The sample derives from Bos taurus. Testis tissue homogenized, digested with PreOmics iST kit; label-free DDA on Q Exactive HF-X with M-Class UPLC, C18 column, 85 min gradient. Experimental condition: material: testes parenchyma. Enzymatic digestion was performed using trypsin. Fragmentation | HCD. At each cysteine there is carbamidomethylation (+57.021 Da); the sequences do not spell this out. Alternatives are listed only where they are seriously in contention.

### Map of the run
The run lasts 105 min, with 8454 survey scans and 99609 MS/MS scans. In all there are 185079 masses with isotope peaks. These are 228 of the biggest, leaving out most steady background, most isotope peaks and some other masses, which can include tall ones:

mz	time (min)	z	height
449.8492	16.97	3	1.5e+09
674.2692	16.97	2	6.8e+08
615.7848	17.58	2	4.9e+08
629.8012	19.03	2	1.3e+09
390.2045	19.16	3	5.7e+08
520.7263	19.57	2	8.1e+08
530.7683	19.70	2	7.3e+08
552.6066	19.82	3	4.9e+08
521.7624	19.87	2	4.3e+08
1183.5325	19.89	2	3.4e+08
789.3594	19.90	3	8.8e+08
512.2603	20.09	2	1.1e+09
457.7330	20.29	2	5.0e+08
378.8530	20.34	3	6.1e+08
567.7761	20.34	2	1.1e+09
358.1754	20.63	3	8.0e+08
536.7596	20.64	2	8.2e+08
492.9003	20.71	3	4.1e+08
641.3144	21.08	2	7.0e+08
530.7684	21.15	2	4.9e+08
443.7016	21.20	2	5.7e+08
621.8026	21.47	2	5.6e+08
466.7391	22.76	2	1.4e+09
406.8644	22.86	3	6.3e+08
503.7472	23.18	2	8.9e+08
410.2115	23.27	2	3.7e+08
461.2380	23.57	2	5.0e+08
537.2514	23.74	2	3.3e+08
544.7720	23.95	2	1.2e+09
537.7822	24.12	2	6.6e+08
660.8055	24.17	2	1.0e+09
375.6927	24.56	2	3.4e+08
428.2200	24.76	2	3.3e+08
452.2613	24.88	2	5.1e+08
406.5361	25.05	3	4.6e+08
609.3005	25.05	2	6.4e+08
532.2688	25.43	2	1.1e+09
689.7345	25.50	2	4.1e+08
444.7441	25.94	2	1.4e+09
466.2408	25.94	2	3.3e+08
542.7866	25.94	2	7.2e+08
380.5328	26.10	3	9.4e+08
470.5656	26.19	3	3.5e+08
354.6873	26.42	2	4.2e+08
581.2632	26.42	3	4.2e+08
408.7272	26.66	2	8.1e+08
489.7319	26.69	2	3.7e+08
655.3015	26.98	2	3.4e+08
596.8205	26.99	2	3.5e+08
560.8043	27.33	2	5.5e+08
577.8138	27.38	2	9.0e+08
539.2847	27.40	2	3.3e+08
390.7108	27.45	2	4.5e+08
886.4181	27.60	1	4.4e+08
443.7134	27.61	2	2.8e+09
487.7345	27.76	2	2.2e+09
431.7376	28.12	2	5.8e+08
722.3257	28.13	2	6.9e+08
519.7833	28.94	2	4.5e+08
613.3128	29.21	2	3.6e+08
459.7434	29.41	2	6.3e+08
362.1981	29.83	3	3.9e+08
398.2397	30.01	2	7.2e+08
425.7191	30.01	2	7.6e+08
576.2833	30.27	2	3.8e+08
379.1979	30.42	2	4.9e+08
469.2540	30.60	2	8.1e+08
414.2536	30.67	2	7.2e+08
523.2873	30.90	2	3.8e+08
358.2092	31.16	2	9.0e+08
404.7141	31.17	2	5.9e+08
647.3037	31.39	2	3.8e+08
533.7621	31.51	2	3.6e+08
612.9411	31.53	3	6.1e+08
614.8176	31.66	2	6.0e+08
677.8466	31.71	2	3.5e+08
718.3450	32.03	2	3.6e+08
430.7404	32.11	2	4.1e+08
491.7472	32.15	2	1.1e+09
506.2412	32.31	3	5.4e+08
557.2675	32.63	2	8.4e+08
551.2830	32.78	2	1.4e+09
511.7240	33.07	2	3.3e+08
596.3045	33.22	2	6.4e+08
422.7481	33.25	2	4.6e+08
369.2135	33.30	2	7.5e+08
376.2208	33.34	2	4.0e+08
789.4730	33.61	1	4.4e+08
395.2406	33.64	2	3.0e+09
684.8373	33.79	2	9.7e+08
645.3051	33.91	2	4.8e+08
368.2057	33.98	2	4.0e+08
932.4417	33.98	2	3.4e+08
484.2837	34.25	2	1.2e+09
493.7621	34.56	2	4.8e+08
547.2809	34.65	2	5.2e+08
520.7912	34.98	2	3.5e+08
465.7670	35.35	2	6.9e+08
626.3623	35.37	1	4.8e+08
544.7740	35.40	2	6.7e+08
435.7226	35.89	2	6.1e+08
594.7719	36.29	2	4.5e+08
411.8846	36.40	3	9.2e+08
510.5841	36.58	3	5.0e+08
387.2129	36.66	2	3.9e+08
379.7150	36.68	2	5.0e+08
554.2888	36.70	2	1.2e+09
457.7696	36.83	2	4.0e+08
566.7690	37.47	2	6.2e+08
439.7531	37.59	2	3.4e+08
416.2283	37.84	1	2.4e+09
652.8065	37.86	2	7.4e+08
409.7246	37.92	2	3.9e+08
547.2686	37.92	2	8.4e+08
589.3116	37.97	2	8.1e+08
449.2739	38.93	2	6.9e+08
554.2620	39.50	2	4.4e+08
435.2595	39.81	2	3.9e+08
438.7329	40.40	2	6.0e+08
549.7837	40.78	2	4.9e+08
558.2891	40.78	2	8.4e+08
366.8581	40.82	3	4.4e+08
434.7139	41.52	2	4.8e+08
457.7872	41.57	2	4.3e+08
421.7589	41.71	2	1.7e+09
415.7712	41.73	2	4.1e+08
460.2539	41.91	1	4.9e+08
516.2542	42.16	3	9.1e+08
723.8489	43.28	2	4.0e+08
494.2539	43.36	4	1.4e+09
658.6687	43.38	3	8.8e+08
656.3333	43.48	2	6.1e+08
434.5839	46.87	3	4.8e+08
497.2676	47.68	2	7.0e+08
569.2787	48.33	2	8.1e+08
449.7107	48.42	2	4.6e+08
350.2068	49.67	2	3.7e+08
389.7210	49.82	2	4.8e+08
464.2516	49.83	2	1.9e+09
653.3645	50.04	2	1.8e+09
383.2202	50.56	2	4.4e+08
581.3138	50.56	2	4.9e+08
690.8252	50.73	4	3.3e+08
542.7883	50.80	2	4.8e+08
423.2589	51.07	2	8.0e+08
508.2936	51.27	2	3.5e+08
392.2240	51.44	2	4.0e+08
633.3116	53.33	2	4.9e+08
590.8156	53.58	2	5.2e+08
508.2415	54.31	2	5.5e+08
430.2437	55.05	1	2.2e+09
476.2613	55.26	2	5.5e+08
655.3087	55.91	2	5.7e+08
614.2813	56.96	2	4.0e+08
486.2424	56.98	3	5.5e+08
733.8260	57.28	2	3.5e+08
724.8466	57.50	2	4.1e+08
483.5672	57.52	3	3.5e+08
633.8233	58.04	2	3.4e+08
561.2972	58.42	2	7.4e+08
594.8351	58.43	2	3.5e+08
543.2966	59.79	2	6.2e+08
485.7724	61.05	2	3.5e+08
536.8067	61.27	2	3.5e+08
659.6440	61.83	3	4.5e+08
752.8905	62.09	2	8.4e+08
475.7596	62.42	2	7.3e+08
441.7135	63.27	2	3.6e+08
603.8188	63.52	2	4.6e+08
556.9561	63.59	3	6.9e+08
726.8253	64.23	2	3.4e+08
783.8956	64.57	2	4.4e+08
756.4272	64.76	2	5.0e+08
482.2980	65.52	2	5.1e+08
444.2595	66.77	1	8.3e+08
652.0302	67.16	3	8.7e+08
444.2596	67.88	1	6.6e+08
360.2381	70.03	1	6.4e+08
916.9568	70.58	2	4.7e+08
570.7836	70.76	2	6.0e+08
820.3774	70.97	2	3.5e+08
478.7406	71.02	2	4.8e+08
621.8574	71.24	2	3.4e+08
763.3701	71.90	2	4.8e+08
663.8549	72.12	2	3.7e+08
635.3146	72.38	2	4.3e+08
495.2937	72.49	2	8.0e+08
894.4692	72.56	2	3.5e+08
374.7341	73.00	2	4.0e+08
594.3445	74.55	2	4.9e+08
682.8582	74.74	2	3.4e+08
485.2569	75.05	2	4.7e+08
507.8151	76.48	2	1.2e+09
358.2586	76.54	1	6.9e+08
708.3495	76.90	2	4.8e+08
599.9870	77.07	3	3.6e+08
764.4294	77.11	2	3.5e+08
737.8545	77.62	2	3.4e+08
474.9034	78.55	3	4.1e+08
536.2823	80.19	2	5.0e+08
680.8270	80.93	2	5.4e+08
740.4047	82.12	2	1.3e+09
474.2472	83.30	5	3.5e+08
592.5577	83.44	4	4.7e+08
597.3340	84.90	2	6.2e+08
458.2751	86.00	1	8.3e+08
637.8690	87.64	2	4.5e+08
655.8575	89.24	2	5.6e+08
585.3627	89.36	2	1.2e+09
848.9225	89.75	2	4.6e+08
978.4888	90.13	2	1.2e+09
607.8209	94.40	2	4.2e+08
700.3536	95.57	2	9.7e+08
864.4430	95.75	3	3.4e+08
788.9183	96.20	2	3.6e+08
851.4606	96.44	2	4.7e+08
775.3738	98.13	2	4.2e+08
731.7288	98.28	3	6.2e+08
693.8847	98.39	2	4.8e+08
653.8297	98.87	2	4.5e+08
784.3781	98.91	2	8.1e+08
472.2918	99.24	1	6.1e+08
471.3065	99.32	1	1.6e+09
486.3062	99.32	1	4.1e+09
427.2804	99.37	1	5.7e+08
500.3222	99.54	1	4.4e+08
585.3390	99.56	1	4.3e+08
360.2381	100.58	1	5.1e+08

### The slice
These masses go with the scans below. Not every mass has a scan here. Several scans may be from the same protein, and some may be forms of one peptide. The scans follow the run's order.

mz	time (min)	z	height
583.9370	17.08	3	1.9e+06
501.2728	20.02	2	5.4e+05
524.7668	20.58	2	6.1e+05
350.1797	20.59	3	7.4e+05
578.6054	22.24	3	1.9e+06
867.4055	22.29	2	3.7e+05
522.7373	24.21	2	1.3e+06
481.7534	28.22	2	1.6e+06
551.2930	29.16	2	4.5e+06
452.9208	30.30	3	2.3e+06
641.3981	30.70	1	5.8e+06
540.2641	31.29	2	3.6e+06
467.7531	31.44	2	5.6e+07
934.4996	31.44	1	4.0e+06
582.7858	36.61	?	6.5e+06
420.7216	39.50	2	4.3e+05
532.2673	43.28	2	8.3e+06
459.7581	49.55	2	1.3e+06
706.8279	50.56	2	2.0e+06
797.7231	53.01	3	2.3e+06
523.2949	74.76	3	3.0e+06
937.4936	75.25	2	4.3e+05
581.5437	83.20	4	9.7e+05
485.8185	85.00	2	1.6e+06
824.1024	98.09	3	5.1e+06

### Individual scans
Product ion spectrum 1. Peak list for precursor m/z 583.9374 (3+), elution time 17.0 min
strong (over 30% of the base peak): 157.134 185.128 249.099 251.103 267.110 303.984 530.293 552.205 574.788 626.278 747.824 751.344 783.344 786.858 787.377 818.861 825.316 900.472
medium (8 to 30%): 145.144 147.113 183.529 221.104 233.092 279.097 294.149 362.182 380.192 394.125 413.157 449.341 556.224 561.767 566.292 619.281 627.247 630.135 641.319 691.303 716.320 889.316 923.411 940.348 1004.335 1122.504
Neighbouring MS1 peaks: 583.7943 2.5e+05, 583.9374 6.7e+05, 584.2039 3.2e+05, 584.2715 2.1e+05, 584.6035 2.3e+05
Peak annotations:
147.113 y1
294.149 y2
923.411 y7
1122.504 y9
561.767 y9 2+
626.278 y10 2+
747.824 y12 2+
783.344 y13 2+
818.861 y14 2+
185.128 b2
751.344 y13-CH4SO 2+
786.858 y14-CH4SO 2+
157.134 a2
What it could be:
  IAANEEAQDKEEQM(+15.99)K (confidence 0.99)

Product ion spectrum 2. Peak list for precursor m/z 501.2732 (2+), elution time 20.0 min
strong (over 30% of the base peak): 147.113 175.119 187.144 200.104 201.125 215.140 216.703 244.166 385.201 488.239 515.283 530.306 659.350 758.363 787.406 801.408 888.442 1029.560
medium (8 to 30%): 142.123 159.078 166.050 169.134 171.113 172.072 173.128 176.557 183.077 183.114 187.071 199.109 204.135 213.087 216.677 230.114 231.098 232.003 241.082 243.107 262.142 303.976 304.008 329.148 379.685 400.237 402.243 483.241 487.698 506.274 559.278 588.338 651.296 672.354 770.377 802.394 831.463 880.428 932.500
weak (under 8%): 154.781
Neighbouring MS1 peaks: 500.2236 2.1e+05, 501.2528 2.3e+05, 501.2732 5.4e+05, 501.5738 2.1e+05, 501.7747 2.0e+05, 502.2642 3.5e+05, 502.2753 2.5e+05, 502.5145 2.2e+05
Peak annotations:
175.119 y1
402.243 y3
530.306 y4
659.350 y5
787.406 y6
888.442 y7
215.140 b2
770.377 y6-NH3
385.201 y6-H2O 2+
187.144 a2
What it could be:
  LTQEQNIR (confidence 0.99)
Likely also present: VTEGSPTGSVDTKPK, 3+, precursor 501.60. Ions: y1 147.113, b2 201.125, y2 244.166, y5 588.338, y8 831.463, y9 932.500, y10 1029.560

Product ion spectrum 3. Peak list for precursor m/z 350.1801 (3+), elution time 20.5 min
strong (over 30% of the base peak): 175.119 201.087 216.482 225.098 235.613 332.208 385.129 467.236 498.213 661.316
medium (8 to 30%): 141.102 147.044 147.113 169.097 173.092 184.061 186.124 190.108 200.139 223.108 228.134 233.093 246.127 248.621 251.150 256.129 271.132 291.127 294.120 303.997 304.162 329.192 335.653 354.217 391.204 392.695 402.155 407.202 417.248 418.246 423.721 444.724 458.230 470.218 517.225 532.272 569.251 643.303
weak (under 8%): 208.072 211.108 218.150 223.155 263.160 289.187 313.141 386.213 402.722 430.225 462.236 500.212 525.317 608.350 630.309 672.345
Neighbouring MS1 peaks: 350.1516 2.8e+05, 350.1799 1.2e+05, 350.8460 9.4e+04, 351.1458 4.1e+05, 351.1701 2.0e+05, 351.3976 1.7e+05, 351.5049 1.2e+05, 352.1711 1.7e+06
Peak annotations:
147.113 y1
218.150 y2
289.187 y3
525.317 y5
263.160 y5 2+
672.345 y6
386.213 y7 2+
200.139 y2-H2O
608.350 y6-CH4SO
What it could be:
  YNVM(+15.99)HVAAK (confidence 0.90)

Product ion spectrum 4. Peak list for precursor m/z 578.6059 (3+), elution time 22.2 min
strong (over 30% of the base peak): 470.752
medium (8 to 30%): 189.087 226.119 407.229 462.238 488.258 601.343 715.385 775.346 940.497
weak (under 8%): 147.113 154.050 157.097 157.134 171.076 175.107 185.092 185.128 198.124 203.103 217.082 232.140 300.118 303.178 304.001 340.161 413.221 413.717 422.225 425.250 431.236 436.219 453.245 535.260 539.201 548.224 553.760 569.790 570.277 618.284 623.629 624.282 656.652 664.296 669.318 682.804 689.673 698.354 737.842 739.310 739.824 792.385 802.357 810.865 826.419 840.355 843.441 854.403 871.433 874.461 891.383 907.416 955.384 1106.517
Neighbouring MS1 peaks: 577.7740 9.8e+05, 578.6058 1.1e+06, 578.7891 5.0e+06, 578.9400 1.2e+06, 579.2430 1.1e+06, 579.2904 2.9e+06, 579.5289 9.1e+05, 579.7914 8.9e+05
Relative to scan 1, the neutral mass is about 15.99 Da lighter. The peaks in common include that scan's b2 and y1. Moved by the same mass, divided by the ion's charge: scan 1's y7 to 907.416, y9 to 1106.517, y9 2+ to 553.760, y10 2+ to 618.284, y12 2+ to 739.824.
Peak annotations:
147.113 y1
535.260 y4
664.296 y5
792.385 y6
907.416 y7
1106.517 y9
553.760 y9 2+
618.284 y10 2+
682.804 y11 2+
739.824 y12 2+
775.346 y13 2+
810.865 y14 2+
185.128 b2
802.357 y14-NH3 2+
157.134 a2
What it could be:
  IAANEEAQDKEEQMK (confidence 0.90)
Likely also present: SEPQNLGGAAGR, 2+, precursor 578.79. Ions: b2 217.082, y2 232.140, y3 303.178, y5 431.236, y6 488.258, y7 601.343, b6 669.318, y8 715.385, y9 843.441, b9 854.403, y10 940.497

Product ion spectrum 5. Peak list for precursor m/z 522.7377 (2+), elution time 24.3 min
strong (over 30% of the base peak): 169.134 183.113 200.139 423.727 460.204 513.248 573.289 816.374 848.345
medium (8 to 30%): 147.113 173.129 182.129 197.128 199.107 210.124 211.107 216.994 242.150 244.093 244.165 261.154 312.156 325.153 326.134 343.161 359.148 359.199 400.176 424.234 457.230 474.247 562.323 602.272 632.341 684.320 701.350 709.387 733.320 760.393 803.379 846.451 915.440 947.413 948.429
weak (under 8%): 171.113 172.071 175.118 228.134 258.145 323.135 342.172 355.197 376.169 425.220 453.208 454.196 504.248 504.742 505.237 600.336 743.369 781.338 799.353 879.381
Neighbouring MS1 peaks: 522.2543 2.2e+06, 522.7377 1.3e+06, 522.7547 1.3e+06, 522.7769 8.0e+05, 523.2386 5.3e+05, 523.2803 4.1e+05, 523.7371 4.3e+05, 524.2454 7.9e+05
Peak annotations:
147.113 y1
244.165 y2
602.272 y6
733.320 y7
848.345 y8
947.413 y9
197.128 b2
312.156 b3
355.197 y3-H2O
169.134 a2
What it could be:
  PVDMGGDEPK (confidence 0.99)

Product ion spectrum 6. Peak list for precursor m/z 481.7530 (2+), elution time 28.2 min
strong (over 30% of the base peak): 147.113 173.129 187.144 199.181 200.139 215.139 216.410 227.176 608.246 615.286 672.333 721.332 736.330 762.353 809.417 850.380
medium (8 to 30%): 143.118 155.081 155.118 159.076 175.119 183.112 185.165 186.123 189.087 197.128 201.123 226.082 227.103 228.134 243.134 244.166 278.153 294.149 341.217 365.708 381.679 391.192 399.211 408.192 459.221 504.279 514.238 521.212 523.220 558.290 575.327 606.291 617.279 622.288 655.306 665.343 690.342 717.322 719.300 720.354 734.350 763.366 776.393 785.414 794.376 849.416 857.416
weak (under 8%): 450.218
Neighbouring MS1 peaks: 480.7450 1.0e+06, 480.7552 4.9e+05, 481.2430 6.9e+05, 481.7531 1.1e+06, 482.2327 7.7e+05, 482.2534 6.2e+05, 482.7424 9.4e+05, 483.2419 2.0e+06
Peak annotations:
147.113 y1
294.149 y2
408.192 y3
523.220 y4
622.288 y5
736.330 y6
849.416 y7
227.176 b2
341.217 b3
459.221 y4-CH4SO
558.290 y5-CH4SO
672.333 y6-CH4SO
719.300 y6-NH3
785.414 y7-CH4SO
199.181 a2
What it could be:
  ILNVDNM(+15.99)K (confidence 0.99)

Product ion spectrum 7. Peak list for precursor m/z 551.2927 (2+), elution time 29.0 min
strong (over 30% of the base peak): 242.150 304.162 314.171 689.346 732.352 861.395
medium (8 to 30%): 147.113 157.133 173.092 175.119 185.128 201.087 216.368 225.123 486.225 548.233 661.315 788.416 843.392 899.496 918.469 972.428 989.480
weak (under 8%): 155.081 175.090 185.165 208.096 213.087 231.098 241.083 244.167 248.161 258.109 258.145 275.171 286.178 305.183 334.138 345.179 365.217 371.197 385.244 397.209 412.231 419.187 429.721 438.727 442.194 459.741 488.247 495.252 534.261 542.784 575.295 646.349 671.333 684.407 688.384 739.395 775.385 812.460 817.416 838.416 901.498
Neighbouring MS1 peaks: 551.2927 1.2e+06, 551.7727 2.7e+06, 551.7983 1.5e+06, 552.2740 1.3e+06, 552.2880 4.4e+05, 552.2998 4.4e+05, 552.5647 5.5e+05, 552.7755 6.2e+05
Peak annotations:
147.113 y1
248.161 y2
689.346 y6
345.179 y6 2+
788.416 y7
901.498 y8
201.087 b2
314.171 b3
671.333 y6-H2O
173.092 a2
286.178 a3
542.784 parent-NH3 2+
442.194 internal PSQE
What it could be:
  AELVPSQETK (confidence 0.99)
Likely also present: LATELYHQK, 2+, precursor 551.80. Ions: b2 185.128, y2 275.171, y3 412.231, y4 575.295, y6 817.416, y7 918.469

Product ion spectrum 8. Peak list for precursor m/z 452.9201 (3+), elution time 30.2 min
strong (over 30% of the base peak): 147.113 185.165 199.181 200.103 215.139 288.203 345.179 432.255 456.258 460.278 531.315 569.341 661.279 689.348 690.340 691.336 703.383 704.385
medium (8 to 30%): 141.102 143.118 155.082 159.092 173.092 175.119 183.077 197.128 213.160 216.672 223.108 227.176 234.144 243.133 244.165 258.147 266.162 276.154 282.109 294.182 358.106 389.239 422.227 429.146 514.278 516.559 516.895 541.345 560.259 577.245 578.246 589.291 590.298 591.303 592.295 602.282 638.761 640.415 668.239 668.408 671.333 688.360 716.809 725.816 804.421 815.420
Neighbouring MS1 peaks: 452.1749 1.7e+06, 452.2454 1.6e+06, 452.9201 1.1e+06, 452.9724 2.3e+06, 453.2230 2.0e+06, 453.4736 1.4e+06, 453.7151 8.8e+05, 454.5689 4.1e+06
Compared with scan 7, the neutral mass is about 255.17 Da heavier. Shared peaks include that scan's y1, y6 and y6 2+. Moved by the same mass: scan 7's b2 to 456.258 (b4 here), b3 to 569.341 (b5 here).
Peak annotations:
147.113 y1
592.295 y5
689.348 y6
345.179 y6 2+
456.258 b4
569.341 b5
668.408 b6
671.333 y6-H2O
541.345 a5
640.415 a6
What it could be:
  VRAELVPSQETK (confidence 0.90)

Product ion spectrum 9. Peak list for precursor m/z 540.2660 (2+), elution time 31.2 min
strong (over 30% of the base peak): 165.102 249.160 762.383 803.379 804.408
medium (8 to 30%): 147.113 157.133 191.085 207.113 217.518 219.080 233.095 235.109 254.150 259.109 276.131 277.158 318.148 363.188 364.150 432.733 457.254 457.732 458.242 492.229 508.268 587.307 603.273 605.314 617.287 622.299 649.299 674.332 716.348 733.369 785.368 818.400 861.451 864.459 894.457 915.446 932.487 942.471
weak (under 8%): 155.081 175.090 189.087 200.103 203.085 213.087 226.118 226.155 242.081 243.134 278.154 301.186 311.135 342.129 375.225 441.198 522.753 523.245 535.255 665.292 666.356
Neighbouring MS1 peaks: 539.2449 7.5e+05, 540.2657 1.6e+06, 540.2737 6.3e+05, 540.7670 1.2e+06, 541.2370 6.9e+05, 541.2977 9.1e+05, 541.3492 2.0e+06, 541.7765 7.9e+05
Peak annotations:
147.113 y1
278.154 y2
535.255 y4
649.299 y5
762.383 y6
861.451 y7
932.487 y8
219.080 b2
318.148 b3
155.081 b2-CH4SO
254.150 b3-CH4SO
191.085 a2
508.268 parent-CH4SO 2+
What it could be:
  M(+15.99)AVLNEQMK (confidence 0.99)

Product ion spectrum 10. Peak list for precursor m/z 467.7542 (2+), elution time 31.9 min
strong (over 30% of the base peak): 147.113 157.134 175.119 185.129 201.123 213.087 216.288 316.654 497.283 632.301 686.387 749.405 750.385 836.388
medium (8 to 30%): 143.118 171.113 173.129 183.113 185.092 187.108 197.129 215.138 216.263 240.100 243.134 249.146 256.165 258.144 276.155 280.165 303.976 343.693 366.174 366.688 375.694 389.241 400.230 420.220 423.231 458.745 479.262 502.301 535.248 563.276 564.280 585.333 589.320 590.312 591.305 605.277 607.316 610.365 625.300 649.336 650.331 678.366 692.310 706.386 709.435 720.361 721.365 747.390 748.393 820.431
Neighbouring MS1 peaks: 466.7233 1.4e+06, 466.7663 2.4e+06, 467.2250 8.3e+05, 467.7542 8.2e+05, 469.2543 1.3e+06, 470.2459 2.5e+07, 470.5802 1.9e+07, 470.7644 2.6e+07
Peak annotations:
175.119 y1
502.301 y4
649.336 y5
750.385 y6
375.694 y6 2+
185.129 b2
585.333 y5-CH4SO
686.387 y6-CH4SO
366.688 y6-H2O 2+
423.231 y7-H2O 2+
157.134 a2
What it could be:
  ALTM(+15.99)EVVR (confidence 0.98)

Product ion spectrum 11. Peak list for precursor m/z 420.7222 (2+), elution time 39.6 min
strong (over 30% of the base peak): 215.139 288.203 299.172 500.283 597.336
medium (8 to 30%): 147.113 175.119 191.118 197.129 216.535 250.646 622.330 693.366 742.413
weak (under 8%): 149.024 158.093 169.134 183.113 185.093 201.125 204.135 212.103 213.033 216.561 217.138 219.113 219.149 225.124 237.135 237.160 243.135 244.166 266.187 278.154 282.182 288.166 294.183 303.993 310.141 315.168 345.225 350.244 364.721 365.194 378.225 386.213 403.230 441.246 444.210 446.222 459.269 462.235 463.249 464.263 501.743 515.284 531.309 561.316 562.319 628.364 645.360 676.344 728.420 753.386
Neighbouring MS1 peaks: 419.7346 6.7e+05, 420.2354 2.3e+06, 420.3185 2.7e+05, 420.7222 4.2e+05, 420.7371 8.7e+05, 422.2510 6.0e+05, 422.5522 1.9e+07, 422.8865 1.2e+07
Peak annotations:
175.119 y1
288.203 y2
345.225 y3
459.269 y4
622.330 y5
693.366 y6
219.113 b2
158.093 y1-NH3
676.344 y6-NH3
191.118 a2
What it could be:
  FAYNGIR (confidence 0.99)

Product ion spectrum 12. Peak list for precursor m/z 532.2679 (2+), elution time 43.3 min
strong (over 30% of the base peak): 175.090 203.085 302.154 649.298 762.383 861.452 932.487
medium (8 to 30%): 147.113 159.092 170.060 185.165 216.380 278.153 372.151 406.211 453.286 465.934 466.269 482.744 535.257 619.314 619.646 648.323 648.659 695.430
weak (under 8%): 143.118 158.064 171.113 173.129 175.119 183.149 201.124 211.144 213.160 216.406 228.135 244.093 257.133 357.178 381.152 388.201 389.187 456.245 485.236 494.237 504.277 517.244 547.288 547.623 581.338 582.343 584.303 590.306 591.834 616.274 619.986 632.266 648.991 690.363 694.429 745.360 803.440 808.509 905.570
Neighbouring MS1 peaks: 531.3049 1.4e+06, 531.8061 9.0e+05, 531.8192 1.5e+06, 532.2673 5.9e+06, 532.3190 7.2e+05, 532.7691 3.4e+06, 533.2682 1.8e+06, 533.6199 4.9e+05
Relative to scan 9, this peptide measures about 16.00 Da lighter. Recurring here: scan 9's y1, y2, y4, y5, y6, y7 and y8. Shifted by that mass: scan 9's b2 to 203.085, b3 to 302.154.
Peak annotations:
147.113 y1
278.153 y2
406.211 y3
535.257 y4
649.298 y5
762.383 y6
861.452 y7
932.487 y8
203.085 b2
302.154 b3
388.201 y3-H2O
389.187 y3-NH3
517.244 y4-H2O
632.266 y5-NH3
745.360 y6-NH3
175.090 a2
143.118 internal AV-CO
171.113 internal AV
185.165 internal VL-CO
213.160 internal VL
228.135 internal LN
244.093 internal NE
357.178 internal LNE
372.151 internal NEQ
456.245 internal VLNE
485.236 internal LNEQ
What it could be:
  MAVLNEQMK (confidence 0.99)

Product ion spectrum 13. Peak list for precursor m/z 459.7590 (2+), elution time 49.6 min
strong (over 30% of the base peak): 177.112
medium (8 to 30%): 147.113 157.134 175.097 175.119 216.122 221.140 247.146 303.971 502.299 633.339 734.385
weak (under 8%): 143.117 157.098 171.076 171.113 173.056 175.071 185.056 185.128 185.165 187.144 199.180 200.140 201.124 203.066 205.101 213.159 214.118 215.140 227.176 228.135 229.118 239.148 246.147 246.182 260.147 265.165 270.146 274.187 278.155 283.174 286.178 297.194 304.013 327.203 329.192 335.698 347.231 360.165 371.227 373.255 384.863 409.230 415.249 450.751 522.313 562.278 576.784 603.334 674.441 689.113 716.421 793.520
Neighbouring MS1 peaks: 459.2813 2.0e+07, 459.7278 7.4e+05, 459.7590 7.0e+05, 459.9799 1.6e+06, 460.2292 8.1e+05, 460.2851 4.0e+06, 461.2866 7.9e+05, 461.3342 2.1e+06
Compared with scan 10, the neutral mass is about 15.99 Da lighter. Recurring here: scan 10's b2, y1 and y4. Shifted by that mass: that scan's y5 to 633.339, y6 to 734.385.
Peak annotations:
175.119 y1
274.187 y2
373.255 y3
502.299 y4
633.339 y5
734.385 y6
185.128 b2
286.178 b3
157.134 a2
450.751 parent-H2O 2+
What it could be:
  ALTMEVVR (confidence 0.99)

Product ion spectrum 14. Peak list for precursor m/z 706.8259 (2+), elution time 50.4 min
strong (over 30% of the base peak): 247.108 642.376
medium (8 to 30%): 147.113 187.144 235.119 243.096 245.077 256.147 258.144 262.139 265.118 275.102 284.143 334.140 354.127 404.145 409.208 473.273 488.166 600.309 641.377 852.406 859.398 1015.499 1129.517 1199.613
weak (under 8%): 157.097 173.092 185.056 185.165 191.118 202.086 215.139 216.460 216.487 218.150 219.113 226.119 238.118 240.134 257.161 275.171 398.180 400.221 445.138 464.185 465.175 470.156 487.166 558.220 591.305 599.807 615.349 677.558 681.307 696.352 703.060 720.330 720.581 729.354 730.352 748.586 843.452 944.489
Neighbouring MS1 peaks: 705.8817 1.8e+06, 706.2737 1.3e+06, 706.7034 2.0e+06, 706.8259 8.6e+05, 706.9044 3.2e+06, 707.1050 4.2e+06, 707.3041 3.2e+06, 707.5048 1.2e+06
Peak annotations:
147.113 y1
473.273 y4
852.406 y7
1129.517 y9
284.143 b2
398.180 b3
256.147 a2
What it could be:
  PWNYTYDPQTK (confidence 0.50)
  PWNYTYDPTQK (confidence 0.05)
  another sequence or form (confidence 0.45)
The peaks leave doubt about the order of one residue pair.

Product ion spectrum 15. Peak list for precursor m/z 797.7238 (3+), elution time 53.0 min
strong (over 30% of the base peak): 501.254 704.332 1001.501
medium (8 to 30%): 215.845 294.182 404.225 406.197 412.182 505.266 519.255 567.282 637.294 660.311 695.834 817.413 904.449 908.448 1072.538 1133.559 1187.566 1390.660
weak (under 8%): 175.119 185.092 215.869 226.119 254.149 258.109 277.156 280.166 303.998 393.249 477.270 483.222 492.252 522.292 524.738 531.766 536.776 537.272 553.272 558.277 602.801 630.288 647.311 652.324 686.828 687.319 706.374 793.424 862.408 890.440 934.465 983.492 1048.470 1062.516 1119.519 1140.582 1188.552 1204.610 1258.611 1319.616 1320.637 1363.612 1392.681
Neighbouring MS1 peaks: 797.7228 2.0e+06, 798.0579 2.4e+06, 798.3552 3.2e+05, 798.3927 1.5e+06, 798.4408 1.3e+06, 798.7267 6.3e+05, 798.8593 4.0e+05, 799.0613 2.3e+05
Peak annotations:
175.119 y1
404.225 y3
519.255 y4
647.311 y5
704.332 y6
817.413 y7
904.449 y8
1001.501 y9
501.254 y9 2+
1072.538 y10
536.776 y10 2+
1187.566 y11
1258.611 y12
793.424 b8
908.448 b9
1062.516 b11
531.766 b11 2+
1133.559 b12
567.282 b12 2+
602.801 b13 2+
1319.616 b14
660.311 b14 2+
1390.660 b15
695.834 b15 2+
630.288 y5-NH3
983.492 y9-H2O
492.252 y9-H2O 2+
254.149 b3-H2O
890.440 b9-H2O
558.277 b12-H2O 2+
686.828 b15-H2O 2+
185.092 internal PS
226.119 internal PGA
258.109 internal AAD
412.182 internal PGAAD
483.222 internal PGAADA
637.294 internal PSHLSD
537.272 y10 2+ isotope
What it could be:
  GTLPSHLSDPGAADAPSLGQDTQR (confidence 0.99)

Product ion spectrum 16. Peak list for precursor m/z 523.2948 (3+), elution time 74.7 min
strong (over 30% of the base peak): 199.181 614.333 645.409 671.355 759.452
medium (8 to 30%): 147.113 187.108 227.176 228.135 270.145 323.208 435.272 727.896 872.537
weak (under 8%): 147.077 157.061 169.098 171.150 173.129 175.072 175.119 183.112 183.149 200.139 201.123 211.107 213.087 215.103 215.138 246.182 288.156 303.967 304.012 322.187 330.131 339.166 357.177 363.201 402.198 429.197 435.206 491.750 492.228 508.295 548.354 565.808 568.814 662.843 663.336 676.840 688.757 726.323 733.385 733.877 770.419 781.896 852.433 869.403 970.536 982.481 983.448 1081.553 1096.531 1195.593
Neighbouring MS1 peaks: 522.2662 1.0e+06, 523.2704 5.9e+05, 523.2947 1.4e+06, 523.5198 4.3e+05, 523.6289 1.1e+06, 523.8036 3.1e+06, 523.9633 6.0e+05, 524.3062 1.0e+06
Peak annotations:
147.113 y1
246.182 y2
508.295 y8 2+
565.808 y9 2+
614.333 y10 2+
671.355 y11 2+
727.896 y12 2+
227.176 b2
662.843 y11-NH3 2+
323.208 b3-H2O
199.181 a2
What it could be:
  LLNPDELREEIVK (confidence 0.99)
Likely also present: SSLNPILFR, 2+, precursor 523.80. Ions: b2 175.072, y1 175.119, b3 288.156, y2 322.187, b4 402.198, y3 435.272, y4 548.354, y5 645.409, y6 759.452, y7 872.537

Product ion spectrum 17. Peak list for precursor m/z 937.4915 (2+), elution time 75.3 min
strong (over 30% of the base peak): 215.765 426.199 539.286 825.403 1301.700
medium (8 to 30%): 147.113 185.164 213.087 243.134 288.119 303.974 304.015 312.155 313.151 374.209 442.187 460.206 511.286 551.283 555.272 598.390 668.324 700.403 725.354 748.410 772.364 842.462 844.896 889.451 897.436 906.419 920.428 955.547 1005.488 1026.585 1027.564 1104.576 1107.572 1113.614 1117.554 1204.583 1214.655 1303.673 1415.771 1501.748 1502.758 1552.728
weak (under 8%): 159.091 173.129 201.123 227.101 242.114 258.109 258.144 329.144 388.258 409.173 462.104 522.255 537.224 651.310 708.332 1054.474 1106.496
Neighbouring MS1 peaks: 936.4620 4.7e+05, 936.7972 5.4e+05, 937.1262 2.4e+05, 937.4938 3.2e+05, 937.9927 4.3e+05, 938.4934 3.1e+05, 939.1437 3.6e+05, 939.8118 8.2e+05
Peak annotations:
147.113 y1
388.258 y3
598.390 y5
842.462 y7
955.547 y8
1026.585 y9
1113.614 y10
1214.655 y11
1301.700 y12
460.206 b5
258.144 y2-NH3
242.114 b3-H2O
313.151 b4-H2O
442.187 b5-H2O
555.272 b6-H2O
288.119 internal SAE
What it could be:
  TASAELSTSALDEPLLQK (confidence 0.99)

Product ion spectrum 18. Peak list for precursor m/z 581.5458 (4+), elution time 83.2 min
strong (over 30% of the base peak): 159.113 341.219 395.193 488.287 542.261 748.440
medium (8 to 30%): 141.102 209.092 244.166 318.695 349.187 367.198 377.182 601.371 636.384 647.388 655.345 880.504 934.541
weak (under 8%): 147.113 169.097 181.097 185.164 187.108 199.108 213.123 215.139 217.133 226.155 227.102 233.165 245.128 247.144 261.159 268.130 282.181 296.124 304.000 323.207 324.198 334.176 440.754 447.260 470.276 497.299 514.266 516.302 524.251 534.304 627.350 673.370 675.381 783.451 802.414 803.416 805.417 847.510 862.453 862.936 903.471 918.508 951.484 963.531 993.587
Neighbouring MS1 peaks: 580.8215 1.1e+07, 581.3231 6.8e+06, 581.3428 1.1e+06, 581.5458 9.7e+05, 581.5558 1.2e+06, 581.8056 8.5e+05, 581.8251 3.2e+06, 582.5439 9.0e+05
Peak annotations:
147.113 y1
542.261 y4
655.345 y5
675.381 y11 2+
862.453 y15 2+
524.251 y4-H2O
934.541 y8-H2O
951.484 b17-NH3 2+
What it could be:
  QQLTEDGDSFLHLAIIHEEK (confidence 0.90)
Likely also present: APLPFPPPGLR, 2+, precursor 581.34. Ions: b2 169.097, b3 282.181, y6 636.384, y7 783.451, y8 880.504, y9 993.587

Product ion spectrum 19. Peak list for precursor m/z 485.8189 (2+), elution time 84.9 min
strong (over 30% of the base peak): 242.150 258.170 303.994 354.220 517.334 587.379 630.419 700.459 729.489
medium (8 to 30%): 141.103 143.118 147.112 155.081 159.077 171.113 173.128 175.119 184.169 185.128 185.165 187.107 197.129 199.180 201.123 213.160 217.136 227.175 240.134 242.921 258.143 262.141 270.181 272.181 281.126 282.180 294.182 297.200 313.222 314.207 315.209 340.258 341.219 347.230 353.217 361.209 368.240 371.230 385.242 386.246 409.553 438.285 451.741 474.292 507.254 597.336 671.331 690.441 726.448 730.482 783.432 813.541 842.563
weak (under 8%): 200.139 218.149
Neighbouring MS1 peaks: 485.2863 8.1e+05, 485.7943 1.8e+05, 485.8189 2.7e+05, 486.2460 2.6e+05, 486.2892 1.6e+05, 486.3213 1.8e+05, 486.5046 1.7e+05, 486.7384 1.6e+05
Peak annotations:
147.112 y1
347.230 y3
517.334 y5
630.419 y6
729.489 y7
842.563 y8
242.150 b3
341.219 b4
313.222 a4
240.134 internal GLS-H2O
258.143 internal GLS
270.181 internal VLG
314.207 internal LSL
371.230 internal LGLS
What it could be:
  GALVLGLSLK (confidence 0.99)

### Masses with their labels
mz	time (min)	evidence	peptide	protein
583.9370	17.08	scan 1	IAANEEAQDKEEQM(+15.99)K	NASP
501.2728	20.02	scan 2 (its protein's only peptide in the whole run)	LTQEQNIR	ETAA1 (rests on one peptide)
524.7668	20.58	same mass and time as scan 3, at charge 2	YNVM(+15.99)HVAAK	ANKLE2
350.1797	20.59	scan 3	YNVM(+15.99)HVAAK	ANKLE2
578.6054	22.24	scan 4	IAANEEAQDKEEQMK	NASP
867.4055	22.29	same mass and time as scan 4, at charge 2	IAANEEAQDKEEQMK	NASP
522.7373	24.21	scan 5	PVDMGGDEPK	NASP
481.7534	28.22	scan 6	ILNVDNM(+15.99)K	TBC1D15
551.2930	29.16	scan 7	AELVPSQETK	NASP
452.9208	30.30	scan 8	VRAELVPSQETK	NASP
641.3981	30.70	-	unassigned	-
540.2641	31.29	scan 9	M(+15.99)AVLNEQMK	NASP
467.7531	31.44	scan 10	ALTM(+15.99)EVVR	NFKBIA
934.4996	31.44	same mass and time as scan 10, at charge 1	ALTM(+15.99)EVVR	NFKBIA
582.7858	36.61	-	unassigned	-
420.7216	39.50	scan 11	FAYNGIR	NT5C3B
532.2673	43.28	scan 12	MAVLNEQMK	NASP
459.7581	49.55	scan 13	ALTMEVVR	NFKBIA
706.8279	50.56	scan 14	PWNYTYDPQTK (only a guess)	GYG1, if the peptide is right
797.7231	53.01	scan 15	GTLPSHLSDPGAADAPSLGQDTQR	ANKLE2
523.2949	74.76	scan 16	LLNPDELREEIVK	ANKLE2
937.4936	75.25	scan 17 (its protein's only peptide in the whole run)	TASAELSTSALDEPLLQK	PRKD1 (rests on one peptide)
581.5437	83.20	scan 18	QQLTEDGDSFLHLAIIHEEK	NFKBIA
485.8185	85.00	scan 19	GALVLGLSLK	GYG1
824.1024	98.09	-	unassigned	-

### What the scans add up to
- Scans 1, 4, 5, 7, 8, 9 and 12: 5 peptides of Nuclear autoantigenic sperm protein (NASP, Q2T9P4). These scans cover residues 297-306, 404-415, 447-461 and 607-615 of its 777 residues.
- Scans 3, 15 and 16: 3 peptides of Ankyrin repeat and LEM domain-containing protein 2 (ANKLE2, E1BFD1). These scans cover residues 76-88, 116-139 and 355-363 of its 1017 residues.
- Scans 10, 13 and 18: 2 peptides of NF-kappa-B inhibitor alpha (NFKBIA, Q8WNW7). These scans cover residues 68-95 of its 314 residues.